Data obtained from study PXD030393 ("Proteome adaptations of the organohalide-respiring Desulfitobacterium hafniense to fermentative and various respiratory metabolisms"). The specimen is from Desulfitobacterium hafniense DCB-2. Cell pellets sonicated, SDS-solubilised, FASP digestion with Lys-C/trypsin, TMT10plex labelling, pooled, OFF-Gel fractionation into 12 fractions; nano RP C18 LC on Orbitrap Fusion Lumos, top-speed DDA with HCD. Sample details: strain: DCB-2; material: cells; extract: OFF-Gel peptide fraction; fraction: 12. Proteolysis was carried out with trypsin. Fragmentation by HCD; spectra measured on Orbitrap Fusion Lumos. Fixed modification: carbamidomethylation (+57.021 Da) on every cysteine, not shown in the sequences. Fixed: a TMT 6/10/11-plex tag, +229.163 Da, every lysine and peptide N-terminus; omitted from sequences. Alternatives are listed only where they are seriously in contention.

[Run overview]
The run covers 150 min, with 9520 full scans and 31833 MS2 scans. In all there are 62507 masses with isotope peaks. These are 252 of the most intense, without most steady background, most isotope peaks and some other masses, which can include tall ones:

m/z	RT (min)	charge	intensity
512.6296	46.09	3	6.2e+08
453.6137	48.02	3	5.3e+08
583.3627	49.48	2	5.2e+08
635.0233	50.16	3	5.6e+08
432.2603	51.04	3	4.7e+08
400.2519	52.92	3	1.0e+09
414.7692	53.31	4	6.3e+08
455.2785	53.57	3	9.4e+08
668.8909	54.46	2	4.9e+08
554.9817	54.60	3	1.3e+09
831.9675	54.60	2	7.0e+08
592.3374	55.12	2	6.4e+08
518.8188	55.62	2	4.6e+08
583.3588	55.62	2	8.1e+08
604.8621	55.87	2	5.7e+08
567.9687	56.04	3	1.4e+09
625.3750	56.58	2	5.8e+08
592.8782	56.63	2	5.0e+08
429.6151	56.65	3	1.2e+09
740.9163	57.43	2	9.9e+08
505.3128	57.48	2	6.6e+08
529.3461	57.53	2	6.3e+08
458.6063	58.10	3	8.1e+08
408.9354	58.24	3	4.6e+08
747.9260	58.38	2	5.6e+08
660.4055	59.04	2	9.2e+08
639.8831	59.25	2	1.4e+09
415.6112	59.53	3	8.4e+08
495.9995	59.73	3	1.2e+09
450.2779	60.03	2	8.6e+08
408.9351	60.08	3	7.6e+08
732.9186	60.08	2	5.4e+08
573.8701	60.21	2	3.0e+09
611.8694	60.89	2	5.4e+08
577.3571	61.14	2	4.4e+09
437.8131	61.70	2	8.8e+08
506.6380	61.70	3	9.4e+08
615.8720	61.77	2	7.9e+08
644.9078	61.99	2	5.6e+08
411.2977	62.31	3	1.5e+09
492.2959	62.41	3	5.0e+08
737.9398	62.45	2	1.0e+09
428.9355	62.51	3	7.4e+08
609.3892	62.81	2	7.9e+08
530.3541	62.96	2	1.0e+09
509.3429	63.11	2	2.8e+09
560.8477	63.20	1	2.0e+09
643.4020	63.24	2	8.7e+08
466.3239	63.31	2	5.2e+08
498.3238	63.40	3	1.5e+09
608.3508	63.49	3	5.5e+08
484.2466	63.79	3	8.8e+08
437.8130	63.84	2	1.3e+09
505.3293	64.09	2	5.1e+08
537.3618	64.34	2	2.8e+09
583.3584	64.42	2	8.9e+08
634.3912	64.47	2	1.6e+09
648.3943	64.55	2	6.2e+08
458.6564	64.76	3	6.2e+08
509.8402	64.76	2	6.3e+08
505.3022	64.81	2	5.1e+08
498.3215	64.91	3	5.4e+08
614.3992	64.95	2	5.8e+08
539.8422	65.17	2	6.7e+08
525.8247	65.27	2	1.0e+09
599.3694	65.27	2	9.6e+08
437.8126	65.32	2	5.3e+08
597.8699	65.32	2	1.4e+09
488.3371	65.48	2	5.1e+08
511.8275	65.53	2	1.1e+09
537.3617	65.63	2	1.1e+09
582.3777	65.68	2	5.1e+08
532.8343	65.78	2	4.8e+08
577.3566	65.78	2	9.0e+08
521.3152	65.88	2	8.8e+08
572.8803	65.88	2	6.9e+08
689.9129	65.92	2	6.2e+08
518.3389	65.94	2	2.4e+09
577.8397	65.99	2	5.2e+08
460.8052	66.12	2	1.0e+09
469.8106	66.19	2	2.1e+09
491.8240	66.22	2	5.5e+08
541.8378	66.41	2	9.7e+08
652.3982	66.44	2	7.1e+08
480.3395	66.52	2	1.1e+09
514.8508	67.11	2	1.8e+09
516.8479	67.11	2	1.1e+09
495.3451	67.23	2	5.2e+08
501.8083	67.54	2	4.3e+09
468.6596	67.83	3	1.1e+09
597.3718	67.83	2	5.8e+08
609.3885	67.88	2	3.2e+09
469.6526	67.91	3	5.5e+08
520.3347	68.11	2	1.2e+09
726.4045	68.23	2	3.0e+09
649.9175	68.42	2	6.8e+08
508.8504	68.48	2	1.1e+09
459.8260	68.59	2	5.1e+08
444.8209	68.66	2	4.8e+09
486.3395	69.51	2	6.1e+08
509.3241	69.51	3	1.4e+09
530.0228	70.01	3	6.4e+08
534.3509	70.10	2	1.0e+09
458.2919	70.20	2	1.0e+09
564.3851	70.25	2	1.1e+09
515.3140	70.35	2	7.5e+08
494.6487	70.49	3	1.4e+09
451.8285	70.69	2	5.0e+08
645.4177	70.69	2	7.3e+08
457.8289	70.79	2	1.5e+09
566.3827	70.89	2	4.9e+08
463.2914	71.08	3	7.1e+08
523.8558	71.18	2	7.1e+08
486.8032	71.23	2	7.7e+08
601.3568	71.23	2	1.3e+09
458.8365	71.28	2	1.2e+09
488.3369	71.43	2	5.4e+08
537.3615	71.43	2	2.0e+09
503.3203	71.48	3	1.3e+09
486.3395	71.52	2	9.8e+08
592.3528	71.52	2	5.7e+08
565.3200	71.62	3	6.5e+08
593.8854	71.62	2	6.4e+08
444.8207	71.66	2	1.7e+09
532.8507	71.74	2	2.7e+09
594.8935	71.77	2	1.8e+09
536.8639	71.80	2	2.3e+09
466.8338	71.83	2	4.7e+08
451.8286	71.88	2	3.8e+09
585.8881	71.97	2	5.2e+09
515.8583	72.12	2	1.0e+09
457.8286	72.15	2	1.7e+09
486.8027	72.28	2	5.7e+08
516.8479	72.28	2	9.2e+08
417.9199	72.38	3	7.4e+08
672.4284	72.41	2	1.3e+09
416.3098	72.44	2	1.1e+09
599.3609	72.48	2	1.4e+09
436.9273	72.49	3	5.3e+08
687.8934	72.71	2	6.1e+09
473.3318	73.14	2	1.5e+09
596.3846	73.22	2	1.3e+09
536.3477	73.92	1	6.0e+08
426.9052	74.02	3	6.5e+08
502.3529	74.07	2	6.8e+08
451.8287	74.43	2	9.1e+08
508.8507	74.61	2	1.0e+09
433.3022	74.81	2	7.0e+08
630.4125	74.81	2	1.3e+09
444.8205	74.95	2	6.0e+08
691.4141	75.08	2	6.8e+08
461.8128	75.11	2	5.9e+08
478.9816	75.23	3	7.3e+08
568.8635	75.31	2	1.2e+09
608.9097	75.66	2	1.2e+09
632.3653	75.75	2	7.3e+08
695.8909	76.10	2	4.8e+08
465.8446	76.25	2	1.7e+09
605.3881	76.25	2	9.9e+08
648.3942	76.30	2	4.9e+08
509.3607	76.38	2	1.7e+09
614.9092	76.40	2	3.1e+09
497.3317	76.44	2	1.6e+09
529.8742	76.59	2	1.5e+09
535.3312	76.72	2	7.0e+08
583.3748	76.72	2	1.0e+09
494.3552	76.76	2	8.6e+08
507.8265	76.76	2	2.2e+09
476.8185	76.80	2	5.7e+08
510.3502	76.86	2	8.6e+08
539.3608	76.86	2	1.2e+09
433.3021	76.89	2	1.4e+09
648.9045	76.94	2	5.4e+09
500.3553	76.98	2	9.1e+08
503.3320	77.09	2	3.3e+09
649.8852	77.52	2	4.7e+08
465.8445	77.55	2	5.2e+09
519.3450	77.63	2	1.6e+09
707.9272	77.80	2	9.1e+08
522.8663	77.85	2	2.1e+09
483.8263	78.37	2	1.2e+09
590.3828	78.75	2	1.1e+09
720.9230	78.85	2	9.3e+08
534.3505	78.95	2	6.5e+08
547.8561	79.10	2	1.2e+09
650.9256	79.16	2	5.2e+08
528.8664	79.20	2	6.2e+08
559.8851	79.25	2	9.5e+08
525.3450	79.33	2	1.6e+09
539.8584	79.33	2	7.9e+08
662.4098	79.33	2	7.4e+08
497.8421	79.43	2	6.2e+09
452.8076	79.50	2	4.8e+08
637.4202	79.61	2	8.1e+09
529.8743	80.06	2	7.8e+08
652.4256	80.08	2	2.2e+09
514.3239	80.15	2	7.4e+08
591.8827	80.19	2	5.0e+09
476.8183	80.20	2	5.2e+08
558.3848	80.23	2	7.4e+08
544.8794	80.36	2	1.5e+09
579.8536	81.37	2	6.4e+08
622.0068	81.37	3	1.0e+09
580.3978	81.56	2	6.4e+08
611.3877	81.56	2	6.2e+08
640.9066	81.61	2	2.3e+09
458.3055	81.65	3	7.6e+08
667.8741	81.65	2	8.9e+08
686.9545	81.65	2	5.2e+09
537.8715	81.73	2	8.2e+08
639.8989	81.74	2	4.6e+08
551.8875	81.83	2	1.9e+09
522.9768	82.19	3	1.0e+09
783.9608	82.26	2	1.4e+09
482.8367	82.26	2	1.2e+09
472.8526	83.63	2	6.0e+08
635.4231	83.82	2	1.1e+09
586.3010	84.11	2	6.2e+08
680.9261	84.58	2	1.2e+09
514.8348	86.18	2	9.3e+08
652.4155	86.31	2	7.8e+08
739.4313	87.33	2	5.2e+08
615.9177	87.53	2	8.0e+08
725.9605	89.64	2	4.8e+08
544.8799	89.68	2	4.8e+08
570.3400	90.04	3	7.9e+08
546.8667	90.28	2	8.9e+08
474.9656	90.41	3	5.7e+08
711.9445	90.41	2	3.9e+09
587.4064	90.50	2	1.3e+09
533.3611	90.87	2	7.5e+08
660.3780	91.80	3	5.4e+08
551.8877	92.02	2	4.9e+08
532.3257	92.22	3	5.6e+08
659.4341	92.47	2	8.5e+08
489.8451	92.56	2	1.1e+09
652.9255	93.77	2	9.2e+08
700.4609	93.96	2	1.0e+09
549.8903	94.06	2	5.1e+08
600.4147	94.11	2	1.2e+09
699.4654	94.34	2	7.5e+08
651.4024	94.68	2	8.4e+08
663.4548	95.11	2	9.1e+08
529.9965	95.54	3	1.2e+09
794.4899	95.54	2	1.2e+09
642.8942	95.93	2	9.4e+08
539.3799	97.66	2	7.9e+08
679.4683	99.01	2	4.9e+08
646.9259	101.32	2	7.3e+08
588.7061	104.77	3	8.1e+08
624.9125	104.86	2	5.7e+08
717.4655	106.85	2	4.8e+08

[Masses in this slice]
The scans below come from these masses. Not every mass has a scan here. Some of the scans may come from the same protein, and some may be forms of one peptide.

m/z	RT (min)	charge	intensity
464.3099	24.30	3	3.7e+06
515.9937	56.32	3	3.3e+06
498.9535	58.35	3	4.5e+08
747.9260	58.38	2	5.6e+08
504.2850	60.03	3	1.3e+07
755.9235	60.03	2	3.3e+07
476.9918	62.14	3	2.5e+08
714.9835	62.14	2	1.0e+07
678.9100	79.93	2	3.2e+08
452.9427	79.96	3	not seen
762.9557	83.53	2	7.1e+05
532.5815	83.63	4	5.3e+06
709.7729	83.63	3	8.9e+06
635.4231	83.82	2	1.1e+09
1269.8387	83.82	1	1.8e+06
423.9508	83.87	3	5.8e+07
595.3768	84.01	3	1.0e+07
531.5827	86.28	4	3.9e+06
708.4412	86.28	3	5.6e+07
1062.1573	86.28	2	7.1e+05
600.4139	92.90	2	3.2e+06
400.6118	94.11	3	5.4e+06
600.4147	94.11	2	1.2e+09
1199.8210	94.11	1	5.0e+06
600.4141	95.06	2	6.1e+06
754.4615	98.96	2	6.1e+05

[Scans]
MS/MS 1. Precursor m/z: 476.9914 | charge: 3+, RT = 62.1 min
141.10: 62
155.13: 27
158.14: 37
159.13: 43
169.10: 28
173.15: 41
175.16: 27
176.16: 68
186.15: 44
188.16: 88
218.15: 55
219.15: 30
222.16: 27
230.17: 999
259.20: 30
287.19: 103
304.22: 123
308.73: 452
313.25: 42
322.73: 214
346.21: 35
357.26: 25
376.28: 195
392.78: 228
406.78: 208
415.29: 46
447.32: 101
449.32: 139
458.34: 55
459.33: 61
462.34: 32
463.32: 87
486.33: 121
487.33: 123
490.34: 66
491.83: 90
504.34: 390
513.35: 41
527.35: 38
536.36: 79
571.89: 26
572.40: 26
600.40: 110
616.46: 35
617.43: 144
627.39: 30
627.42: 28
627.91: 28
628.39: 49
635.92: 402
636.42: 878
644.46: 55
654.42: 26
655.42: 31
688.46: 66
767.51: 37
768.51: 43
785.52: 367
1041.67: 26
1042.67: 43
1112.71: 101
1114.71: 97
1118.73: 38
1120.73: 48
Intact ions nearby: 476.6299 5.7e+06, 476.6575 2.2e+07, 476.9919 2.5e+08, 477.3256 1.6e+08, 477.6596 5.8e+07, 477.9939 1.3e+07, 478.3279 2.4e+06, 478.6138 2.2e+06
First choice: GKPALGAK [0.99]
Labelled peaks:
230.17: intact tag
259.20: a1
287.19: b1
322.73: b2++
376.28: y1
406.78: b4++
447.32: y2
463.32: b5++
486.33: y3-H2O
491.83: b6++
504.34: y3
527.35: b7++
571.89: y7++
572.40: y7++ 13C
600.40: y4-NH3
616.46: a2
617.43: y4
644.46: b2
688.46: y5
785.52: y6

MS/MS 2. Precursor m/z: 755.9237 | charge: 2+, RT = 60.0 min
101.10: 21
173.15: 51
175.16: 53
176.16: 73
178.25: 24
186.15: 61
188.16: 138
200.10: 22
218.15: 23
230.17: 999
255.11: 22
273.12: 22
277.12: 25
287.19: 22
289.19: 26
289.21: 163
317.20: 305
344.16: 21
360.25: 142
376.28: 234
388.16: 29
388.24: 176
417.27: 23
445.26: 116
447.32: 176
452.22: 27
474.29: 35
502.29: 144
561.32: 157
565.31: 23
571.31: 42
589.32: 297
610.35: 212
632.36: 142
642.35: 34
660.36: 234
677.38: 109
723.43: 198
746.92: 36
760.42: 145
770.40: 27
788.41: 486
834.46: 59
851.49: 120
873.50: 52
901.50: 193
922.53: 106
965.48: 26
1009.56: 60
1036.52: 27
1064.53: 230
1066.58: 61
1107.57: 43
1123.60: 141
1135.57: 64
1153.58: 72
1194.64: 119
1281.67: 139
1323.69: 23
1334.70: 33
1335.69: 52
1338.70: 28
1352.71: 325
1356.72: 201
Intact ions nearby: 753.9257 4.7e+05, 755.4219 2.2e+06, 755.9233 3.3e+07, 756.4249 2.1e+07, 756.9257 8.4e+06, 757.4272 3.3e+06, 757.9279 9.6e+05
First choice: SAGGSAQLM[Dioxidation]AK [0.90]
Labelled peaks:
200.10: internal-AQ
230.17: intact tag
273.12: internal-AGGS
277.12: internal-LM[Dioxidation]
289.21: a1
317.20: b1
344.16: internal-GSAQ
360.25: a2
376.28: y1
388.24: b2
417.27: a3
445.26: b3
447.32: y2
474.29: a4
502.29: b4
561.32: a5
571.31: b5-H2O
589.32: b5
610.35: y3
632.36: a6
642.35: b6-H2O
660.36: b6
723.43: y4
746.92: parent-H2O++
760.42: a7
770.40: b7-H2O
788.41: b7
834.46: y5-NH3
851.49: y5
873.50: a8
901.50: b8
922.53: y6
1009.56: y7
1064.53: b9
1066.58: y8
1107.57: a10
1123.60: y9
1135.57: b10
1194.64: y10

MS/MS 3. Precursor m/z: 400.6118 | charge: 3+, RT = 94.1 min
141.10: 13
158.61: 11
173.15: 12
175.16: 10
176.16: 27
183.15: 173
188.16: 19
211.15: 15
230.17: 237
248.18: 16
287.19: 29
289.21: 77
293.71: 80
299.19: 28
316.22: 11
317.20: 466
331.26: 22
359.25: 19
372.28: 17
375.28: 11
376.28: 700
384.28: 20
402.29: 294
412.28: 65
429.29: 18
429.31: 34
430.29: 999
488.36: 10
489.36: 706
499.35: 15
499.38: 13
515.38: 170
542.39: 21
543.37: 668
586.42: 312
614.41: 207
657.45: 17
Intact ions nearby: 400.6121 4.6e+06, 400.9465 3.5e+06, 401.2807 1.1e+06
First choice: SLLAPLK [0.99]
Labelled peaks:
183.15: internal-PL-CO
211.15: internal-PL
230.17: intact tag
289.21: a1
293.71: y3++
317.20: b1
359.25: y1-NH3
376.28: y1
402.29: a2
412.28: b2-H2O
430.29: b2
489.36: y2
515.38: a3
543.37: b3
586.42: y3
614.41: b4
657.45: y4

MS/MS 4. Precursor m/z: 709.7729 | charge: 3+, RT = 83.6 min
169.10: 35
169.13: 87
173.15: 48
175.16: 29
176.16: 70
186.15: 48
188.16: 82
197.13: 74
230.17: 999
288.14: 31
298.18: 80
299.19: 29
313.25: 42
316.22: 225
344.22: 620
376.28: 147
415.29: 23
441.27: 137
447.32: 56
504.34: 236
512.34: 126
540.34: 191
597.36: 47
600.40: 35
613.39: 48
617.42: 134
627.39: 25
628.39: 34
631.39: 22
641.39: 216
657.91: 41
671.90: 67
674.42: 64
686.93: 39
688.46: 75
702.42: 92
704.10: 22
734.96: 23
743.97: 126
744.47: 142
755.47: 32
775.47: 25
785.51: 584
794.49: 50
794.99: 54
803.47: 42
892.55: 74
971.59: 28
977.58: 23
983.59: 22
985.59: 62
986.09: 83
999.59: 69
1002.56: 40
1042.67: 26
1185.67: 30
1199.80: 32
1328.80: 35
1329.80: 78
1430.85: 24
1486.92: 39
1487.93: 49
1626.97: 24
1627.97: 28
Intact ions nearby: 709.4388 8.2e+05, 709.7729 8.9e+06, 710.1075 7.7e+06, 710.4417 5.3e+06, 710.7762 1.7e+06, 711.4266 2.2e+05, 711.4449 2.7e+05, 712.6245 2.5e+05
Relative to scan 1, this peptide measures about 698.34 Da heavier. Shared peaks include that scan's y1, y2, y3, y4, y5 and y6. Moved by the same mass, divided by the ion's charge: that scan's b2++ to 671.90 (b8++ here).
First choice: NPVTPW[Trp->Kynurenin]GKPALGAK [0.90]
Labelled peaks:
169.10: internal-PA
169.13: internal-PV-CO
197.13: internal-PV
230.17: intact tag
288.14: internal-PW[Trp->Kynurenin]
298.18: internal-PVT
316.22: a1
344.22: b1
376.28: y1
415.29: internal-GK
441.27: b2
447.32: y2
504.34: y3
512.34: a3
540.34: b3
600.40: y8++
613.39: a4
617.42: y4
641.39: b4
671.90: b8++
686.93: y9-NH3++
688.46: y5
702.42: internal-PW[Trp->Kynurenin]GK
704.10: parent-NH3+++
743.97: y10++
744.47: y10++ 13C
785.51: y6
794.49: y11++
794.99: y11++ 13C
892.55: y13++
1199.80: y8
1486.92: y10
1487.93: y10 13C

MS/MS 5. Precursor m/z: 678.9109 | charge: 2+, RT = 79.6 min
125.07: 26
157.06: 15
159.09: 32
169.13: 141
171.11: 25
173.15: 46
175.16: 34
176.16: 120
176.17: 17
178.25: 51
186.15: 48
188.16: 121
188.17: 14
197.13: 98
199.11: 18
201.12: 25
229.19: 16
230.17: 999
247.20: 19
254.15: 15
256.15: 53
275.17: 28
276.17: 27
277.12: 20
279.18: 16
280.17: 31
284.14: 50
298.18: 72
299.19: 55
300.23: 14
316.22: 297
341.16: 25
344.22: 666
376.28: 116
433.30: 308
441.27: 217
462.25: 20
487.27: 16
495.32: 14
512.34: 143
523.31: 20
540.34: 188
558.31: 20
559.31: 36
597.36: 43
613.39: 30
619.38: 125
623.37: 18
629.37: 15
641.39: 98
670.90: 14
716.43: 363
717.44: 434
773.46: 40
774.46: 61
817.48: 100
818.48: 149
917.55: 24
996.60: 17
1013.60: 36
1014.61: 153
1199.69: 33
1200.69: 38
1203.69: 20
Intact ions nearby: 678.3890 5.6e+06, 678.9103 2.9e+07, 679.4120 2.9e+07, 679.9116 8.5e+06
Against scan 4, this peptide measures about 770.49 Da lighter. Recurring here: scan 4's b1, b2, b3, b4 and y1. Shifted by that mass: scan 4's y10 to 716.43 (y4 here).
First choice: NPVTPWGK [0.99]
Labelled peaks:
159.09: W immonium
169.13: internal-PV-CO
171.11: internal-TP-CO
197.13: internal-PV
199.11: internal-TP
201.12: internal-VT
230.17: intact tag
256.15: internal-PW-CO
280.17: internal-PVT-H2O
284.14: internal-PW
298.18: internal-PVT
316.22: a1
341.16: internal-PWG
344.22: b1
376.28: y1
433.30: y2
441.27: b2
512.34: a3
523.31: b3-NH3
540.34: b3
613.39: a4
619.38: y3
623.37: b4-H2O
641.39: b4
716.43: y4
817.48: y5
1013.60: y7

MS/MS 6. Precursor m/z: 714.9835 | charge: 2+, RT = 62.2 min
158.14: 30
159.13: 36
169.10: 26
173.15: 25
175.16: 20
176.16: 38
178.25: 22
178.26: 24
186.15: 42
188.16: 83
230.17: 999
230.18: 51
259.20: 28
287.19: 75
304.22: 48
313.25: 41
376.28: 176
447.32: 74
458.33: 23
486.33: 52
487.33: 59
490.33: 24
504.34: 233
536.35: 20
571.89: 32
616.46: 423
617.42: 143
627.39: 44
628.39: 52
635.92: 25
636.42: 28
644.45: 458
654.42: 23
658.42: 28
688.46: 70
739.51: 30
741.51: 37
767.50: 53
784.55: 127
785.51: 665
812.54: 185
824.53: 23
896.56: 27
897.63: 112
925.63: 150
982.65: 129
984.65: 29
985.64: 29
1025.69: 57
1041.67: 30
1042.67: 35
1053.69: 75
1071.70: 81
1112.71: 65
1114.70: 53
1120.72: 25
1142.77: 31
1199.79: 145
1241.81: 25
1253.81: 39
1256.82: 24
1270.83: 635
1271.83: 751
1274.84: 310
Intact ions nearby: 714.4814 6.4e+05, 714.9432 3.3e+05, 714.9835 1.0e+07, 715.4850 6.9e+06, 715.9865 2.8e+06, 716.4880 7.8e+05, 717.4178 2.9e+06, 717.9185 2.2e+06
Same neutral mass as scan 1, at another charge and at about the same time. The peaks in common include scan 1's b2, y1, y2, y3, y4, y5, y6 and y7++.
First choice: GKPALGAK [0.99]
Labelled peaks:
230.17: intact tag
259.20: a1
287.19: b1
376.28: y1
447.32: y2
486.33: y3-H2O
504.34: y3
571.89: y7++
616.46: a2
617.42: y4
644.45: b2
688.46: y5
741.51: b3
784.55: a4
785.51: y6
812.54: b4
897.63: a5
925.63: b5
982.65: b6
1025.69: a7
1053.69: b7
1142.77: y7

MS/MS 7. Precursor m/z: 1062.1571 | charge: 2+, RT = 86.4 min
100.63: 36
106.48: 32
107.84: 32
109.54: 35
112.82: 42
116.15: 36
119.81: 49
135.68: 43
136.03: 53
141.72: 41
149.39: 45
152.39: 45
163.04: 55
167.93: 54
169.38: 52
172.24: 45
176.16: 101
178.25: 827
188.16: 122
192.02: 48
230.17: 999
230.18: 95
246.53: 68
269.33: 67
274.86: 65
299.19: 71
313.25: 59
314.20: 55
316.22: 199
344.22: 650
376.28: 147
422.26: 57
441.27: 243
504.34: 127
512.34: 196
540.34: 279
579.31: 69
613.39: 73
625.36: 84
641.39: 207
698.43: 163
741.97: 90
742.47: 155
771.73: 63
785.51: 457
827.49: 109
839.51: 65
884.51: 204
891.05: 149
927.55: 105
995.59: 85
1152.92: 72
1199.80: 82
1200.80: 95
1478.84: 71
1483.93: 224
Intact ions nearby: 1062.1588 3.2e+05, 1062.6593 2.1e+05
Against scan 4, the neutral mass is about 4.00 Da lighter. Recurring here: that scan's b1, b2, b3, b4, y1, y3, y6 and y8. Shifted by that mass, divided by the ion's charge: scan 4's y10++ to 741.97.
First choice: NPVTPWGKPALGAK [0.99]
Labelled peaks:
230.17: intact tag
316.22: a1
344.22: b1
376.28: y1
441.27: b2
504.34: y3
512.34: a3
540.34: b3
613.39: a4
641.39: b4
698.43: internal-PWGK
741.97: y10++
742.47: y10++ 13C
785.51: y6
1199.80: y8
1200.80: y8 13C

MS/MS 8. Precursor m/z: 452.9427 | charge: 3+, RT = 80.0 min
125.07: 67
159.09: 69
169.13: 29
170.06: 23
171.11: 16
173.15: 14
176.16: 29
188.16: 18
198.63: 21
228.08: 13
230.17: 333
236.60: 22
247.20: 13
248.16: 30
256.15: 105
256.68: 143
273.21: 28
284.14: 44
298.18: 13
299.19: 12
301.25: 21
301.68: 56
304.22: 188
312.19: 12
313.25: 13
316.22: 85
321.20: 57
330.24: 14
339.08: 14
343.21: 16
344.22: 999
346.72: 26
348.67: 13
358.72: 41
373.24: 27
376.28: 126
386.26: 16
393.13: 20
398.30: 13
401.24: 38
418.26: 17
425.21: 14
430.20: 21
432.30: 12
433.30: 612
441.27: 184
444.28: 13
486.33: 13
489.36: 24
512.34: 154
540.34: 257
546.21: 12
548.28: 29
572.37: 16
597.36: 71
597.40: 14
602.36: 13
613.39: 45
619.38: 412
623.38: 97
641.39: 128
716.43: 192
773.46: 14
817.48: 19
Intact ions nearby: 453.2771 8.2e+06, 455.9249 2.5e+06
The same neutral mass as scan 5, at another charge and at about the same time. The peaks in common include scan 5's b2, b3, b4, y1, y2, y3, y4 and y5.
First choice: NPVTPWGK [0.99]
Labelled peaks:
159.09: W immonium
230.17: intact tag
256.15: internal-PW-CO
284.14: internal-PW
298.18: internal-PVT
301.68: y3-NH3++
316.22: a1
344.22: b1
358.72: y4++
376.28: y1
433.30: y2
441.27: b2
512.34: a3
540.34: b3
602.36: y3-NH3
613.39: a4
619.38: y3
623.38: b4-H2O
641.39: b4
716.43: y4
817.48: y5

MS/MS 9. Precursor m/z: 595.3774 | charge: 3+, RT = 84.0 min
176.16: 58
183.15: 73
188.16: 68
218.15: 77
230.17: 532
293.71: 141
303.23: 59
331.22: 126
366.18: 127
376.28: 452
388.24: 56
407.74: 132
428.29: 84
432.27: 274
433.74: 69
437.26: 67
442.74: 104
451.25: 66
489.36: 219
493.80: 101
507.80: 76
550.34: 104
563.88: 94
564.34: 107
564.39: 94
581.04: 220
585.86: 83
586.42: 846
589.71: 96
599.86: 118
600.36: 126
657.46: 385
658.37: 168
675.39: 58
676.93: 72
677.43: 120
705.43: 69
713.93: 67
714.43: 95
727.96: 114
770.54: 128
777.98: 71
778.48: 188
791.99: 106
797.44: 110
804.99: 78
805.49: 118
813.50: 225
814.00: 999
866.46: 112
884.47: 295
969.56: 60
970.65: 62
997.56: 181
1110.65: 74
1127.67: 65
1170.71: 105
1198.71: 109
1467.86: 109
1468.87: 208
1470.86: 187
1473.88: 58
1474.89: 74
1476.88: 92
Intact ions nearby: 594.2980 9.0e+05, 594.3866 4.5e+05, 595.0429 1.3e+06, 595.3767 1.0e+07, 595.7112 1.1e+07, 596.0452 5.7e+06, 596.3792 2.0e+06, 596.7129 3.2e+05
Against scan 3, this peptide measures about 584.30 Da heavier. Shared peaks include that scan's y1, y2, y3, y3++ and y4. Moved by the same mass: that scan's b3 to 1127.67 (b8 here), b4 to 1198.71 (b9 here).
First choice: TTPERSLLAPLK [0.99]
Labelled peaks:
230.17: intact tag
293.71: y3++
303.23: a1
331.22: b1
376.28: y1
407.74: b5++
432.27: b2
442.74: b6-NH3++
451.25: b6++
489.36: y2
507.80: b7++
563.88: y8++
564.34: b8++
564.39: y8++ 13C
586.42: y3
589.71: parent-NH3+++
599.86: b9++
600.36: b9++ 13C
657.46: y4
658.37: b4
676.93: y10++
770.54: y5
797.44: b5-NH3
884.47: b6-NH3
970.65: y7
997.56: b7-NH3
1110.65: b8-NH3
1127.67: b8
1170.71: a9
1198.71: b9

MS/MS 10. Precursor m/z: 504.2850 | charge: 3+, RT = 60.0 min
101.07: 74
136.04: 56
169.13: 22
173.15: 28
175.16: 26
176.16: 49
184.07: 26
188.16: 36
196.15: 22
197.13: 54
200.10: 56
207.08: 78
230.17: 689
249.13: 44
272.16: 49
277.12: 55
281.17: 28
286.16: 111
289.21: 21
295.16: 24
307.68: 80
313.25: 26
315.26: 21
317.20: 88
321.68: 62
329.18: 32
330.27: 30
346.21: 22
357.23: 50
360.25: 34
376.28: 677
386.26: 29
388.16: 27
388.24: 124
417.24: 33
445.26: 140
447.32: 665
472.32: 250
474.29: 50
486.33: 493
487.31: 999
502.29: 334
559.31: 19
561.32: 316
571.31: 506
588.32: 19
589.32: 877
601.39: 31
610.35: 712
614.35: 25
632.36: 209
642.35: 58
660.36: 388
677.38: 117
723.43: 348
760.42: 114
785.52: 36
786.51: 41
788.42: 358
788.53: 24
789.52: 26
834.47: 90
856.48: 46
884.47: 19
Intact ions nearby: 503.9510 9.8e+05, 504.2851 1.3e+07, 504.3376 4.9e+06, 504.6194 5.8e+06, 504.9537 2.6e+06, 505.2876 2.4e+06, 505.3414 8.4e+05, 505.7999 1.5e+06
The same neutral mass as scan 2, at another charge and at about the same time. The peaks in common include scan 2's b4, b5, b6, b7, y1, y2, y3 and y4.
First choice: SAGGSAQLM[Dioxidation]AK [0.90]
Labelled peaks:
101.07: Q immonium
200.10: internal-AQ
230.17: intact tag
249.13: internal-LM[Dioxidation]-CO
277.12: internal-LM[Dioxidation]
289.21: a1
317.20: b1
360.25: a2
376.28: y1
388.24: b2
445.26: b3
447.32: y2
474.29: a4
502.29: b4
561.32: a5
571.31: b5-H2O
589.32: b5
610.35: y3
632.36: a6
642.35: b6-H2O
660.36: b6
723.43: y4
760.42: a7
788.42: b7
834.47: y5-NH3
884.47: b8-NH3

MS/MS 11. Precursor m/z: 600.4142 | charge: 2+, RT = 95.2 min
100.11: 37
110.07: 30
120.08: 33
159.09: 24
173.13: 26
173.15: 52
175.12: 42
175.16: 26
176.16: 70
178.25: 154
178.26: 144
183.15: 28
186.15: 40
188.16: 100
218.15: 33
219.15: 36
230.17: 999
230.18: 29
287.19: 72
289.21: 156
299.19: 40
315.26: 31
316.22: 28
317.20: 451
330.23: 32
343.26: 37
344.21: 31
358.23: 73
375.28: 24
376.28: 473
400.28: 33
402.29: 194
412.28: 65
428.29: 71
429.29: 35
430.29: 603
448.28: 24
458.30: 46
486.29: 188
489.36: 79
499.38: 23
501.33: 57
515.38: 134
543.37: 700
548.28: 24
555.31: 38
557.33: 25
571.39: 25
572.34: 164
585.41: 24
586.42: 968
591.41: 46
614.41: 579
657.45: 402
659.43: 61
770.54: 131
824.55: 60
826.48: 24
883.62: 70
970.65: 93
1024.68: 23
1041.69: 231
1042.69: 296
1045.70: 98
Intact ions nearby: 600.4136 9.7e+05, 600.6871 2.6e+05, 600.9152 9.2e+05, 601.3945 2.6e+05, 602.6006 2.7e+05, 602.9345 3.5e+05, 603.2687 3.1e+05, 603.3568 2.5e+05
Same neutral mass as scan 3, at another charge. Recurring here: that scan's b1, b2, b3, b4, y1, y2, y3 and y4.
First choice: SLLAPLK [0.99]
Labelled peaks:
230.17: intact tag
289.21: a1
317.20: b1
376.28: y1
402.29: a2
412.28: b2-H2O
430.29: b2
489.36: y2
515.38: a3
543.37: b3
586.42: y3
591.41: parent-H2O++
614.41: b4
657.45: y4
770.54: y5
824.55: b6
883.62: y6

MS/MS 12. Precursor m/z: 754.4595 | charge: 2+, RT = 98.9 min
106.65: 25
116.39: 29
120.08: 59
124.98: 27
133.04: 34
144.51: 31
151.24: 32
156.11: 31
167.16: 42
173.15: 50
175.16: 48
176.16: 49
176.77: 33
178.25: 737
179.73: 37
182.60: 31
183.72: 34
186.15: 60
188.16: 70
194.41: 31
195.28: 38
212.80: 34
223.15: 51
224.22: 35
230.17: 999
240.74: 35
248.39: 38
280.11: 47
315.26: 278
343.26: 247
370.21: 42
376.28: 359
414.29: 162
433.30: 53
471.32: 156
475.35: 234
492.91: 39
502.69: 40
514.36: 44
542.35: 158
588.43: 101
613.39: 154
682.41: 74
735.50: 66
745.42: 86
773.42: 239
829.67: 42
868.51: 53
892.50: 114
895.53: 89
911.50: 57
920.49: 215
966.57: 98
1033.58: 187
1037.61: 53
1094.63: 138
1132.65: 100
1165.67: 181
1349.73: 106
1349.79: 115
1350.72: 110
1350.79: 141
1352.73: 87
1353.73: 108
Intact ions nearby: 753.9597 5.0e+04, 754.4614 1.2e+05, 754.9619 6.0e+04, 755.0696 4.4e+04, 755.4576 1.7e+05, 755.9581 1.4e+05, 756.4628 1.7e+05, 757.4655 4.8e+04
First choice: IAGAACFIVK [0.99]
Labelled peaks:
120.08: F immonium
133.04: C(cam) immonium
230.17: intact tag
315.26: a1
343.26: b1
376.28: y1
414.29: b2
471.32: b3
475.35: y2
514.36: a4
542.35: b4
588.43: y3
613.39: b5
735.50: y4
745.42: a6
773.42: b6
892.50: a7
895.53: y5
920.49: b7
966.57: y6
1033.58: b8
1037.61: y7
1094.63: y8
1132.65: b9
1165.67: y9

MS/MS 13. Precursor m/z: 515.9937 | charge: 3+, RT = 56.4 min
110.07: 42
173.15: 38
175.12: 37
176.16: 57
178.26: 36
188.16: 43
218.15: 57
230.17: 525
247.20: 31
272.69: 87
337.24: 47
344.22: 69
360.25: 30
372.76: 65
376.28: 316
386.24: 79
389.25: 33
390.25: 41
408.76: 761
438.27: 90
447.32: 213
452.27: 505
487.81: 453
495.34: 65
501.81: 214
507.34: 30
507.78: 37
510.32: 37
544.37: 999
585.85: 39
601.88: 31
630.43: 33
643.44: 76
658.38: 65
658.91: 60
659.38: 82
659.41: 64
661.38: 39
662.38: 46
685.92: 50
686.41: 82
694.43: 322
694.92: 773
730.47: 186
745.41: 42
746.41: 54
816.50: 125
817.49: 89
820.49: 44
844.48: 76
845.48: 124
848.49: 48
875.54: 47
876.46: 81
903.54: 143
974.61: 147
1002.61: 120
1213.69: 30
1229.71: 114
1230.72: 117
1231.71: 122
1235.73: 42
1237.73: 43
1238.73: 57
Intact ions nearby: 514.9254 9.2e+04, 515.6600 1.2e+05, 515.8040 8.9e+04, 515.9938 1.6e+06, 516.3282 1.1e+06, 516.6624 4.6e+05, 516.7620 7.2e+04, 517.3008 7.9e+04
First choice: NKDSVPAK [0.99]
Labelled peaks:
230.17: intact tag
272.69: y3++
344.22: b1
376.28: y1
408.76: b3++
447.32: y2
452.27: b4++
501.81: b5++
544.37: y3
585.85: b7++
601.88: y7++
643.44: y4
730.47: y5
816.50: b3
875.54: a4
903.54: b4
974.61: a5
1002.61: b5

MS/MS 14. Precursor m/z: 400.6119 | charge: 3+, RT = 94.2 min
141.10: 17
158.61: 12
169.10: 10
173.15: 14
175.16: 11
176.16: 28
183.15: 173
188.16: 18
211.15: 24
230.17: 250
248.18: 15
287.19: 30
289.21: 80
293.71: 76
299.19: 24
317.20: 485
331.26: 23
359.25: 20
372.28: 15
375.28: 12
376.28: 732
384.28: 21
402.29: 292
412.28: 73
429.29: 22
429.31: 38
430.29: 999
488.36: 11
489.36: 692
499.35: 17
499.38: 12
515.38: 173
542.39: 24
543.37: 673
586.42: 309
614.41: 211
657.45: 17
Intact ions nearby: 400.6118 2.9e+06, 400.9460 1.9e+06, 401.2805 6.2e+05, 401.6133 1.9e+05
The same neutral mass as scan 11, at another charge. The peaks in common include that scan's b1, b2, b3, b4, y1, y2, y3 and y4.
First choice: SLLAPLK [0.98]
Labelled peaks:
141.10: internal-AP-CO
169.10: internal-AP
183.15: internal-PL-CO
211.15: internal-PL
230.17: intact tag
289.21: a1
293.71: y3++
317.20: b1
359.25: y1-NH3
376.28: y1
402.29: a2
412.28: b2-H2O
430.29: b2
489.36: y2
515.38: a3
543.37: b3
586.42: y3
614.41: b4
657.45: y4

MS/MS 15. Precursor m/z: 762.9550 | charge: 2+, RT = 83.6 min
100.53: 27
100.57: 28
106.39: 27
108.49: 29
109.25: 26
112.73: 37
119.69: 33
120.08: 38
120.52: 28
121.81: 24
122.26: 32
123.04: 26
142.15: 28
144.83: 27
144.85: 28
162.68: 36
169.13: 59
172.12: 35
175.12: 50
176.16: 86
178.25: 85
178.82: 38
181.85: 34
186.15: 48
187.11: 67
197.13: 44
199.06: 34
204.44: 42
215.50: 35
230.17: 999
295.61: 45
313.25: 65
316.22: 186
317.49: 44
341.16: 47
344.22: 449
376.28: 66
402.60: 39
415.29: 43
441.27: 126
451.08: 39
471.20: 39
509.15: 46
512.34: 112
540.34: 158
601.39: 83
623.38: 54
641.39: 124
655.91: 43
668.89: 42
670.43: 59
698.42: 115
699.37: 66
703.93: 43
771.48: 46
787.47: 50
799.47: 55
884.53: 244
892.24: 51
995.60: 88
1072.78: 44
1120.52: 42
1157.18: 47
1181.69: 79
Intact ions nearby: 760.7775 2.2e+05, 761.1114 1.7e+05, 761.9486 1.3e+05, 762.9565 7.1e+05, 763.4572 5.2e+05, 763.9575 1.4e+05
Relative to scan 5, the neutral mass is about 168.09 Da heavier. Shared peaks include that scan's b1, b2, b3 and b4. Moved by the same mass: that scan's y2 to 601.39 (y4 here), y3 to 787.47 (y5 here), y4 to 884.53 (y6 here), y7 to 1181.69 (y9 here).
First choice: NPVTPWGKPA [0.99]
Labelled peaks:
187.11: y2
230.17: intact tag
316.22: a1
341.16: internal-PWG
344.22: b1
441.27: b2
512.34: a3
540.34: b3
601.39: y4
623.38: b4-H2O
641.39: b4
698.42: internal-PWGK
787.47: y5
884.53: y6
1181.69: y9

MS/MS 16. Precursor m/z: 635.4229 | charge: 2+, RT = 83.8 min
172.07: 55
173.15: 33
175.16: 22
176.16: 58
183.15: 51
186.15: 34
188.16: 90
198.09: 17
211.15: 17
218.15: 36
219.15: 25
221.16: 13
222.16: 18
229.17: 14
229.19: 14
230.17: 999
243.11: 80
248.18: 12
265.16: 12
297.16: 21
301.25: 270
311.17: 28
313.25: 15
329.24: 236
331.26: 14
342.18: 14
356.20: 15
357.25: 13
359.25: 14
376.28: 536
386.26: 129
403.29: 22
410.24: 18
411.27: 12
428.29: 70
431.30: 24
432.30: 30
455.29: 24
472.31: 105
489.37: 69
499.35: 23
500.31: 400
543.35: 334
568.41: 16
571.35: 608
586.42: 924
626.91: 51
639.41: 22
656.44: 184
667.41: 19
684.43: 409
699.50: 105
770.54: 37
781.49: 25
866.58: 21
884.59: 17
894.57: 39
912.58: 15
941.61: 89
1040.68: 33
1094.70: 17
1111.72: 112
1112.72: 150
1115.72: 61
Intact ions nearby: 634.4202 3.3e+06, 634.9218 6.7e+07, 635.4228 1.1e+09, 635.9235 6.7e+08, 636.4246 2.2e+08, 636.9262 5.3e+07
First choice: VGNALPIK [0.99]
Labelled peaks:
172.07: internal-GN
183.15: internal-LP-CO
211.15: internal-LP
230.17: intact tag
243.11: internal-GNA
301.25: a1
329.24: b1
356.20: internal-GNAL
359.25: y1-NH3
376.28: y1
386.26: b2
472.31: a3
489.37: y2
500.31: b3
543.35: a4
568.41: y3-H2O
571.35: b4
586.42: y3
626.91: parent-NH3++
656.44: a5
667.41: b5-NH3
684.43: b5
699.50: y4
770.54: y5
781.49: b6
866.58: a7
884.59: y6
894.57: b7
941.61: y7

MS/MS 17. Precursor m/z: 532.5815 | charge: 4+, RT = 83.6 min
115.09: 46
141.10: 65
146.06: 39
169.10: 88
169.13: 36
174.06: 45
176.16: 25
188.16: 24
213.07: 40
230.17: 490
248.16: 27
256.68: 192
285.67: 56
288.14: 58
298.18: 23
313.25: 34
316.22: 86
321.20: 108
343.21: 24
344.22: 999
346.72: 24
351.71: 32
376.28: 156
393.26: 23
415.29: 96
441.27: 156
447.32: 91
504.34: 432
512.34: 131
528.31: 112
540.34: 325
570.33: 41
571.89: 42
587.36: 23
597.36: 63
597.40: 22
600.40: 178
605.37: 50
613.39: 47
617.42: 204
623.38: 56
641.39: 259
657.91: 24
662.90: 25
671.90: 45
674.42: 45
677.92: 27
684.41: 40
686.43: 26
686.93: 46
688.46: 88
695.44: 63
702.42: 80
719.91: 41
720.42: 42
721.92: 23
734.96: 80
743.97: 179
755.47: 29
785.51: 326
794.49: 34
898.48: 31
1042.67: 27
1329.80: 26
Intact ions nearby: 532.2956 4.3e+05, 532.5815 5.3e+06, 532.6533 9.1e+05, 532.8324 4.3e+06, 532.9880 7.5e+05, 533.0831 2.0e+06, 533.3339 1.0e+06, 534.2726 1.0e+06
Same neutral mass as scan 4, in a different charge state and at about the same time. Recurring here: scan 4's y2, y3, y4, y5, y6, y8++, y10++ and y11++.
First choice: NPVTPW[Trp->Kynurenin]GKPALGAK [0.90]
Labelled peaks:
141.10: internal-PA-CO
169.10: internal-PA
230.17: intact tag
288.14: internal-PW[Trp->Kynurenin]
298.18: internal-PVT
316.22: a1
344.22: b1
376.28: y1
393.26: y6++
415.29: internal-GK
441.27: b2
447.32: y2
504.34: y3
512.34: a3
540.34: b3
571.89: y7++
600.40: y8++
605.37: internal-W[Trp->Kynurenin]GK
613.39: a4
617.42: y4
623.38: b4-H2O
641.39: b4
662.90: b8-H2O++
671.90: b8++
686.93: y9-NH3++
688.46: y5
695.44: y9++
702.42: internal-PW[Trp->Kynurenin]GK
743.97: y10++
785.51: y6
794.49: y11++

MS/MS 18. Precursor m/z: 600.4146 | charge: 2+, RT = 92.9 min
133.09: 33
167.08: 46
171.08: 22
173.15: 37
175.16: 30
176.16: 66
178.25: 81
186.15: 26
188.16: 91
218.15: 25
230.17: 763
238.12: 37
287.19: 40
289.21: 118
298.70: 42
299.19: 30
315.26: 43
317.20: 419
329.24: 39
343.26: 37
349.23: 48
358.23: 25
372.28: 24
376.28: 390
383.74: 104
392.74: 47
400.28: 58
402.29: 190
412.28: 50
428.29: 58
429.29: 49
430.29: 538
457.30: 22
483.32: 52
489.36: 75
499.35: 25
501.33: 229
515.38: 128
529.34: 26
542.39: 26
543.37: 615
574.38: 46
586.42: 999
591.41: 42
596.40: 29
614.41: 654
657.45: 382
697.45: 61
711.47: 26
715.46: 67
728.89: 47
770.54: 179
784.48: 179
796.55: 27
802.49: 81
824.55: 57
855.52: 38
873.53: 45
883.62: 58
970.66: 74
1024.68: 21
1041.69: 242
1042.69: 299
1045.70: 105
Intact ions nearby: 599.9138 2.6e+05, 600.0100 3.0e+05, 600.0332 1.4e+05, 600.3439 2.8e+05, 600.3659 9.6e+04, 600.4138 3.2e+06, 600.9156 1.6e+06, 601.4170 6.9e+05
The same neutral mass as scan 14, at another charge. Recurring here: scan 14's b1, b2, b3, b4, y1, y2, y3 and y4.
First choice: SLLAPLK [0.99]
Labelled peaks:
230.17: intact tag
289.21: a1
317.20: b1
376.28: y1
402.29: a2
412.28: b2-H2O
430.29: b2
489.36: y2
515.38: a3
543.37: b3
586.42: y3
591.41: parent-H2O++
596.40: b4-H2O
614.41: b4
657.45: y4
711.47: b5
770.54: y5
796.55: a6
824.55: b6
883.62: y6

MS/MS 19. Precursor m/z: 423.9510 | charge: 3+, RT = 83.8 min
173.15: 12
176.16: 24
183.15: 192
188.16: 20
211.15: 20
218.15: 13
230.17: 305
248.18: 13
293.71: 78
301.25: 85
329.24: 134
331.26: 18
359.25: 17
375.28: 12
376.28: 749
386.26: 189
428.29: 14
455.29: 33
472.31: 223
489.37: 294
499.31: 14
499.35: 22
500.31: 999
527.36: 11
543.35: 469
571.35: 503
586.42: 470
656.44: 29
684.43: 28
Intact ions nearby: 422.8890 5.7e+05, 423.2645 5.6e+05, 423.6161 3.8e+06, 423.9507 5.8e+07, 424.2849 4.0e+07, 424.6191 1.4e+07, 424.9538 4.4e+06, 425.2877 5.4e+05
Same neutral mass as scan 16, in a different charge state and at about the same time. Shared peaks include that scan's b1, b2, b3, b4, b5, y1, y2 and y3.
First choice: VGNALPIK [0.99]
Labelled peaks:
183.15: internal-LP-CO
211.15: internal-LP
230.17: intact tag
293.71: y3++
301.25: a1
329.24: b1
359.25: y1-NH3
376.28: y1
386.26: b2
472.31: a3
489.37: y2
500.31: b3
543.35: a4
571.35: b4
586.42: y3
656.44: a5
684.43: b5

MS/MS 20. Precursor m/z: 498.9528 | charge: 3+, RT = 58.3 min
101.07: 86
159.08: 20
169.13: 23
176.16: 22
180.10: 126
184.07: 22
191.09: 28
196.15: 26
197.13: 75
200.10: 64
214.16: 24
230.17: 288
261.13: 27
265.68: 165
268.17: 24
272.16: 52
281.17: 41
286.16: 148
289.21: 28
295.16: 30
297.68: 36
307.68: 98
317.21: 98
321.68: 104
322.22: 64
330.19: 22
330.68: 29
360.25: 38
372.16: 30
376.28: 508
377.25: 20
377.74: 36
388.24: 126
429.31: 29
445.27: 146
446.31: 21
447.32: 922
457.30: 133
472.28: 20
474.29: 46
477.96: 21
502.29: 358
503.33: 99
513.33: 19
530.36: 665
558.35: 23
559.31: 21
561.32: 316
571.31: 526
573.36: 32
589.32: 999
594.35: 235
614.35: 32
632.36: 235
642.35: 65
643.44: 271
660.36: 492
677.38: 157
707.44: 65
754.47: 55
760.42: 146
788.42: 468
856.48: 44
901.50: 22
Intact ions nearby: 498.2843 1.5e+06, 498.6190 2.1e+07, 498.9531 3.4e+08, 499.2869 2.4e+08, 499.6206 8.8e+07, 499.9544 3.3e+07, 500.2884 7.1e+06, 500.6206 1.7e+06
Against scan 2, the neutral mass is about 16.00 Da lighter. Shared peaks include scan 2's b3, b4, b5, b6, b7, b8, y1 and y2. Shifted by that mass: that scan's y3 to 594.35, y4 to 707.44.
First choice: SAGGSAQLM[Oxidation]AK [0.99]
Labelled peaks:
101.07: Q immonium
159.08: internal-SA
200.10: internal-AQ
230.17: intact tag
261.13: internal-LM[Oxidation]
265.68: y3-CH4SO++
289.21: a1
297.68: y3++
317.21: b1
360.25: a2
376.28: y1
388.24: b2
429.31: y2-H2O
445.27: b3
447.32: y2
474.29: a4
502.29: b4
530.36: y3-CH4SO
561.32: a5
571.31: b5-H2O
589.32: b5
594.35: y3
632.36: a6
642.35: b6-H2O
643.44: y4-CH4SO
660.36: b6
707.44: y4
760.42: a7
788.42: b7
901.50: b8

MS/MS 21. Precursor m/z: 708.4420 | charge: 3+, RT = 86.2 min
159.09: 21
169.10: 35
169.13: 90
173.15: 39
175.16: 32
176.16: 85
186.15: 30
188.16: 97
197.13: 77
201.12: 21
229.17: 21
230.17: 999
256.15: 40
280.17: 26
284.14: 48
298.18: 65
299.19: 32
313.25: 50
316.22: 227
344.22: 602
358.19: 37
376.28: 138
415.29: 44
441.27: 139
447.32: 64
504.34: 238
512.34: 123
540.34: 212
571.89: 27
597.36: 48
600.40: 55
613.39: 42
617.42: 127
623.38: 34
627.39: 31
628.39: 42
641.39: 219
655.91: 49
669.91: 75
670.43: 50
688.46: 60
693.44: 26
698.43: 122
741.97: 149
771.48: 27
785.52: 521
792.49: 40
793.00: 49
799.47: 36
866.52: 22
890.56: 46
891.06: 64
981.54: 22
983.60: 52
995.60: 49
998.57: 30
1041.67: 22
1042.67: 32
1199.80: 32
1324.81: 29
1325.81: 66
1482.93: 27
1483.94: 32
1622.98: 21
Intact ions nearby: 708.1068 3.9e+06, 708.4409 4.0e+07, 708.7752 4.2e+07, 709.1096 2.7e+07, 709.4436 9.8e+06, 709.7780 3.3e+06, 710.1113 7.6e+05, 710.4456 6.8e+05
The same neutral mass as scan 7, at another charge and at about the same time. Recurring here: scan 7's b2, b3, b4, y1, y3, y6, y8 and y10++.
First choice: NPVTPWGKPALGAK [0.99]
Labelled peaks:
159.09: W immonium
169.10: internal-PA
169.13: internal-PV-CO
197.13: internal-PV
201.12: internal-VT
230.17: intact tag
256.15: internal-PW-CO
280.17: internal-PVT-H2O
284.14: internal-PW
298.18: internal-PVT
316.22: a1
344.22: b1
376.28: y1
415.29: internal-GK
441.27: b2
447.32: y2
504.34: y3
512.34: a3
540.34: b3
571.89: y7++
600.40: y8++
613.39: a4
617.42: y4
623.38: b4-H2O
641.39: b4
669.91: b8++
688.46: y5
693.44: y9++
698.43: internal-PWGK
741.97: y10++
785.52: y6
792.49: y11++
793.00: y11++ 13C
866.52: internal-PWGKPA
890.56: y13++
891.06: y13++ 13C
981.54: b7
1199.80: y8
1482.93: y10
1483.94: y10 13C

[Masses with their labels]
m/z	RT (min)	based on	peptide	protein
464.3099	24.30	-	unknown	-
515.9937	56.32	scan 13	NKDSVPAK	rplB
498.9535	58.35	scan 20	SAGGSAQLM[Oxidation]AK	rplB
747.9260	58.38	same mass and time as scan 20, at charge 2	SAGGSAQLM[Oxidation]AK	rplB
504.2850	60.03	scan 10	SAGGSAQLM[Dioxidation]AK	rplB
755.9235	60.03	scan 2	SAGGSAQLM[Dioxidation]AK	rplB
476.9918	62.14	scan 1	GKPALGAK	rplB
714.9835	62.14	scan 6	GKPALGAK	rplB
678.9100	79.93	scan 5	NPVTPWGK	rplB
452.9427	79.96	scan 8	NPVTPWGK	rplB
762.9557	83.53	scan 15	NPVTPWGKPA	rplB
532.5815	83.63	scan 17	NPVTPW[Trp->Kynurenin]GKPALGAK	rplB
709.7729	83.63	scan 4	NPVTPW[Trp->Kynurenin]GKPALGAK	rplB
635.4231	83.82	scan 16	VGNALPIK	rplB
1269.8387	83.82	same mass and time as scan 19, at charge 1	VGNALPIK	rplB
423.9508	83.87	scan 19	VGNALPIK	rplB
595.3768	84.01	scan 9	TTPERSLLAPLK	rplB
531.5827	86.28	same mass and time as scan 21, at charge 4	NPVTPWGKPALGAK	rplB
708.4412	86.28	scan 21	NPVTPWGKPALGAK	rplB
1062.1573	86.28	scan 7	NPVTPWGKPALGAK	rplB
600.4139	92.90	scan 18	SLLAPLK	rplB
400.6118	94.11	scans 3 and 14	SLLAPLK	rplB
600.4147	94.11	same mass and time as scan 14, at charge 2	SLLAPLK	rplB
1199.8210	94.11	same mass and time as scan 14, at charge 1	SLLAPLK	rplB
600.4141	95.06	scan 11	SLLAPLK	rplB
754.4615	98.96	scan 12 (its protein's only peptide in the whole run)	IAGAACFIVK	Transcriptional regulator, AsnC family (B8FSM9) (rests on one peptide)

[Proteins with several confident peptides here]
- Scans 1, 2, 3, 4, 5, 6, 7, 8, 9, 10, 11, 13, 14, 15, 16, 17, 18, 19, 20 and 21: 9 peptides of Large ribosomal subunit protein uL2 (rplB, B8G1W9). These scans cover residues 27-38, 70-77, 126-133, 157-167 and 244-257 of its 276 residues.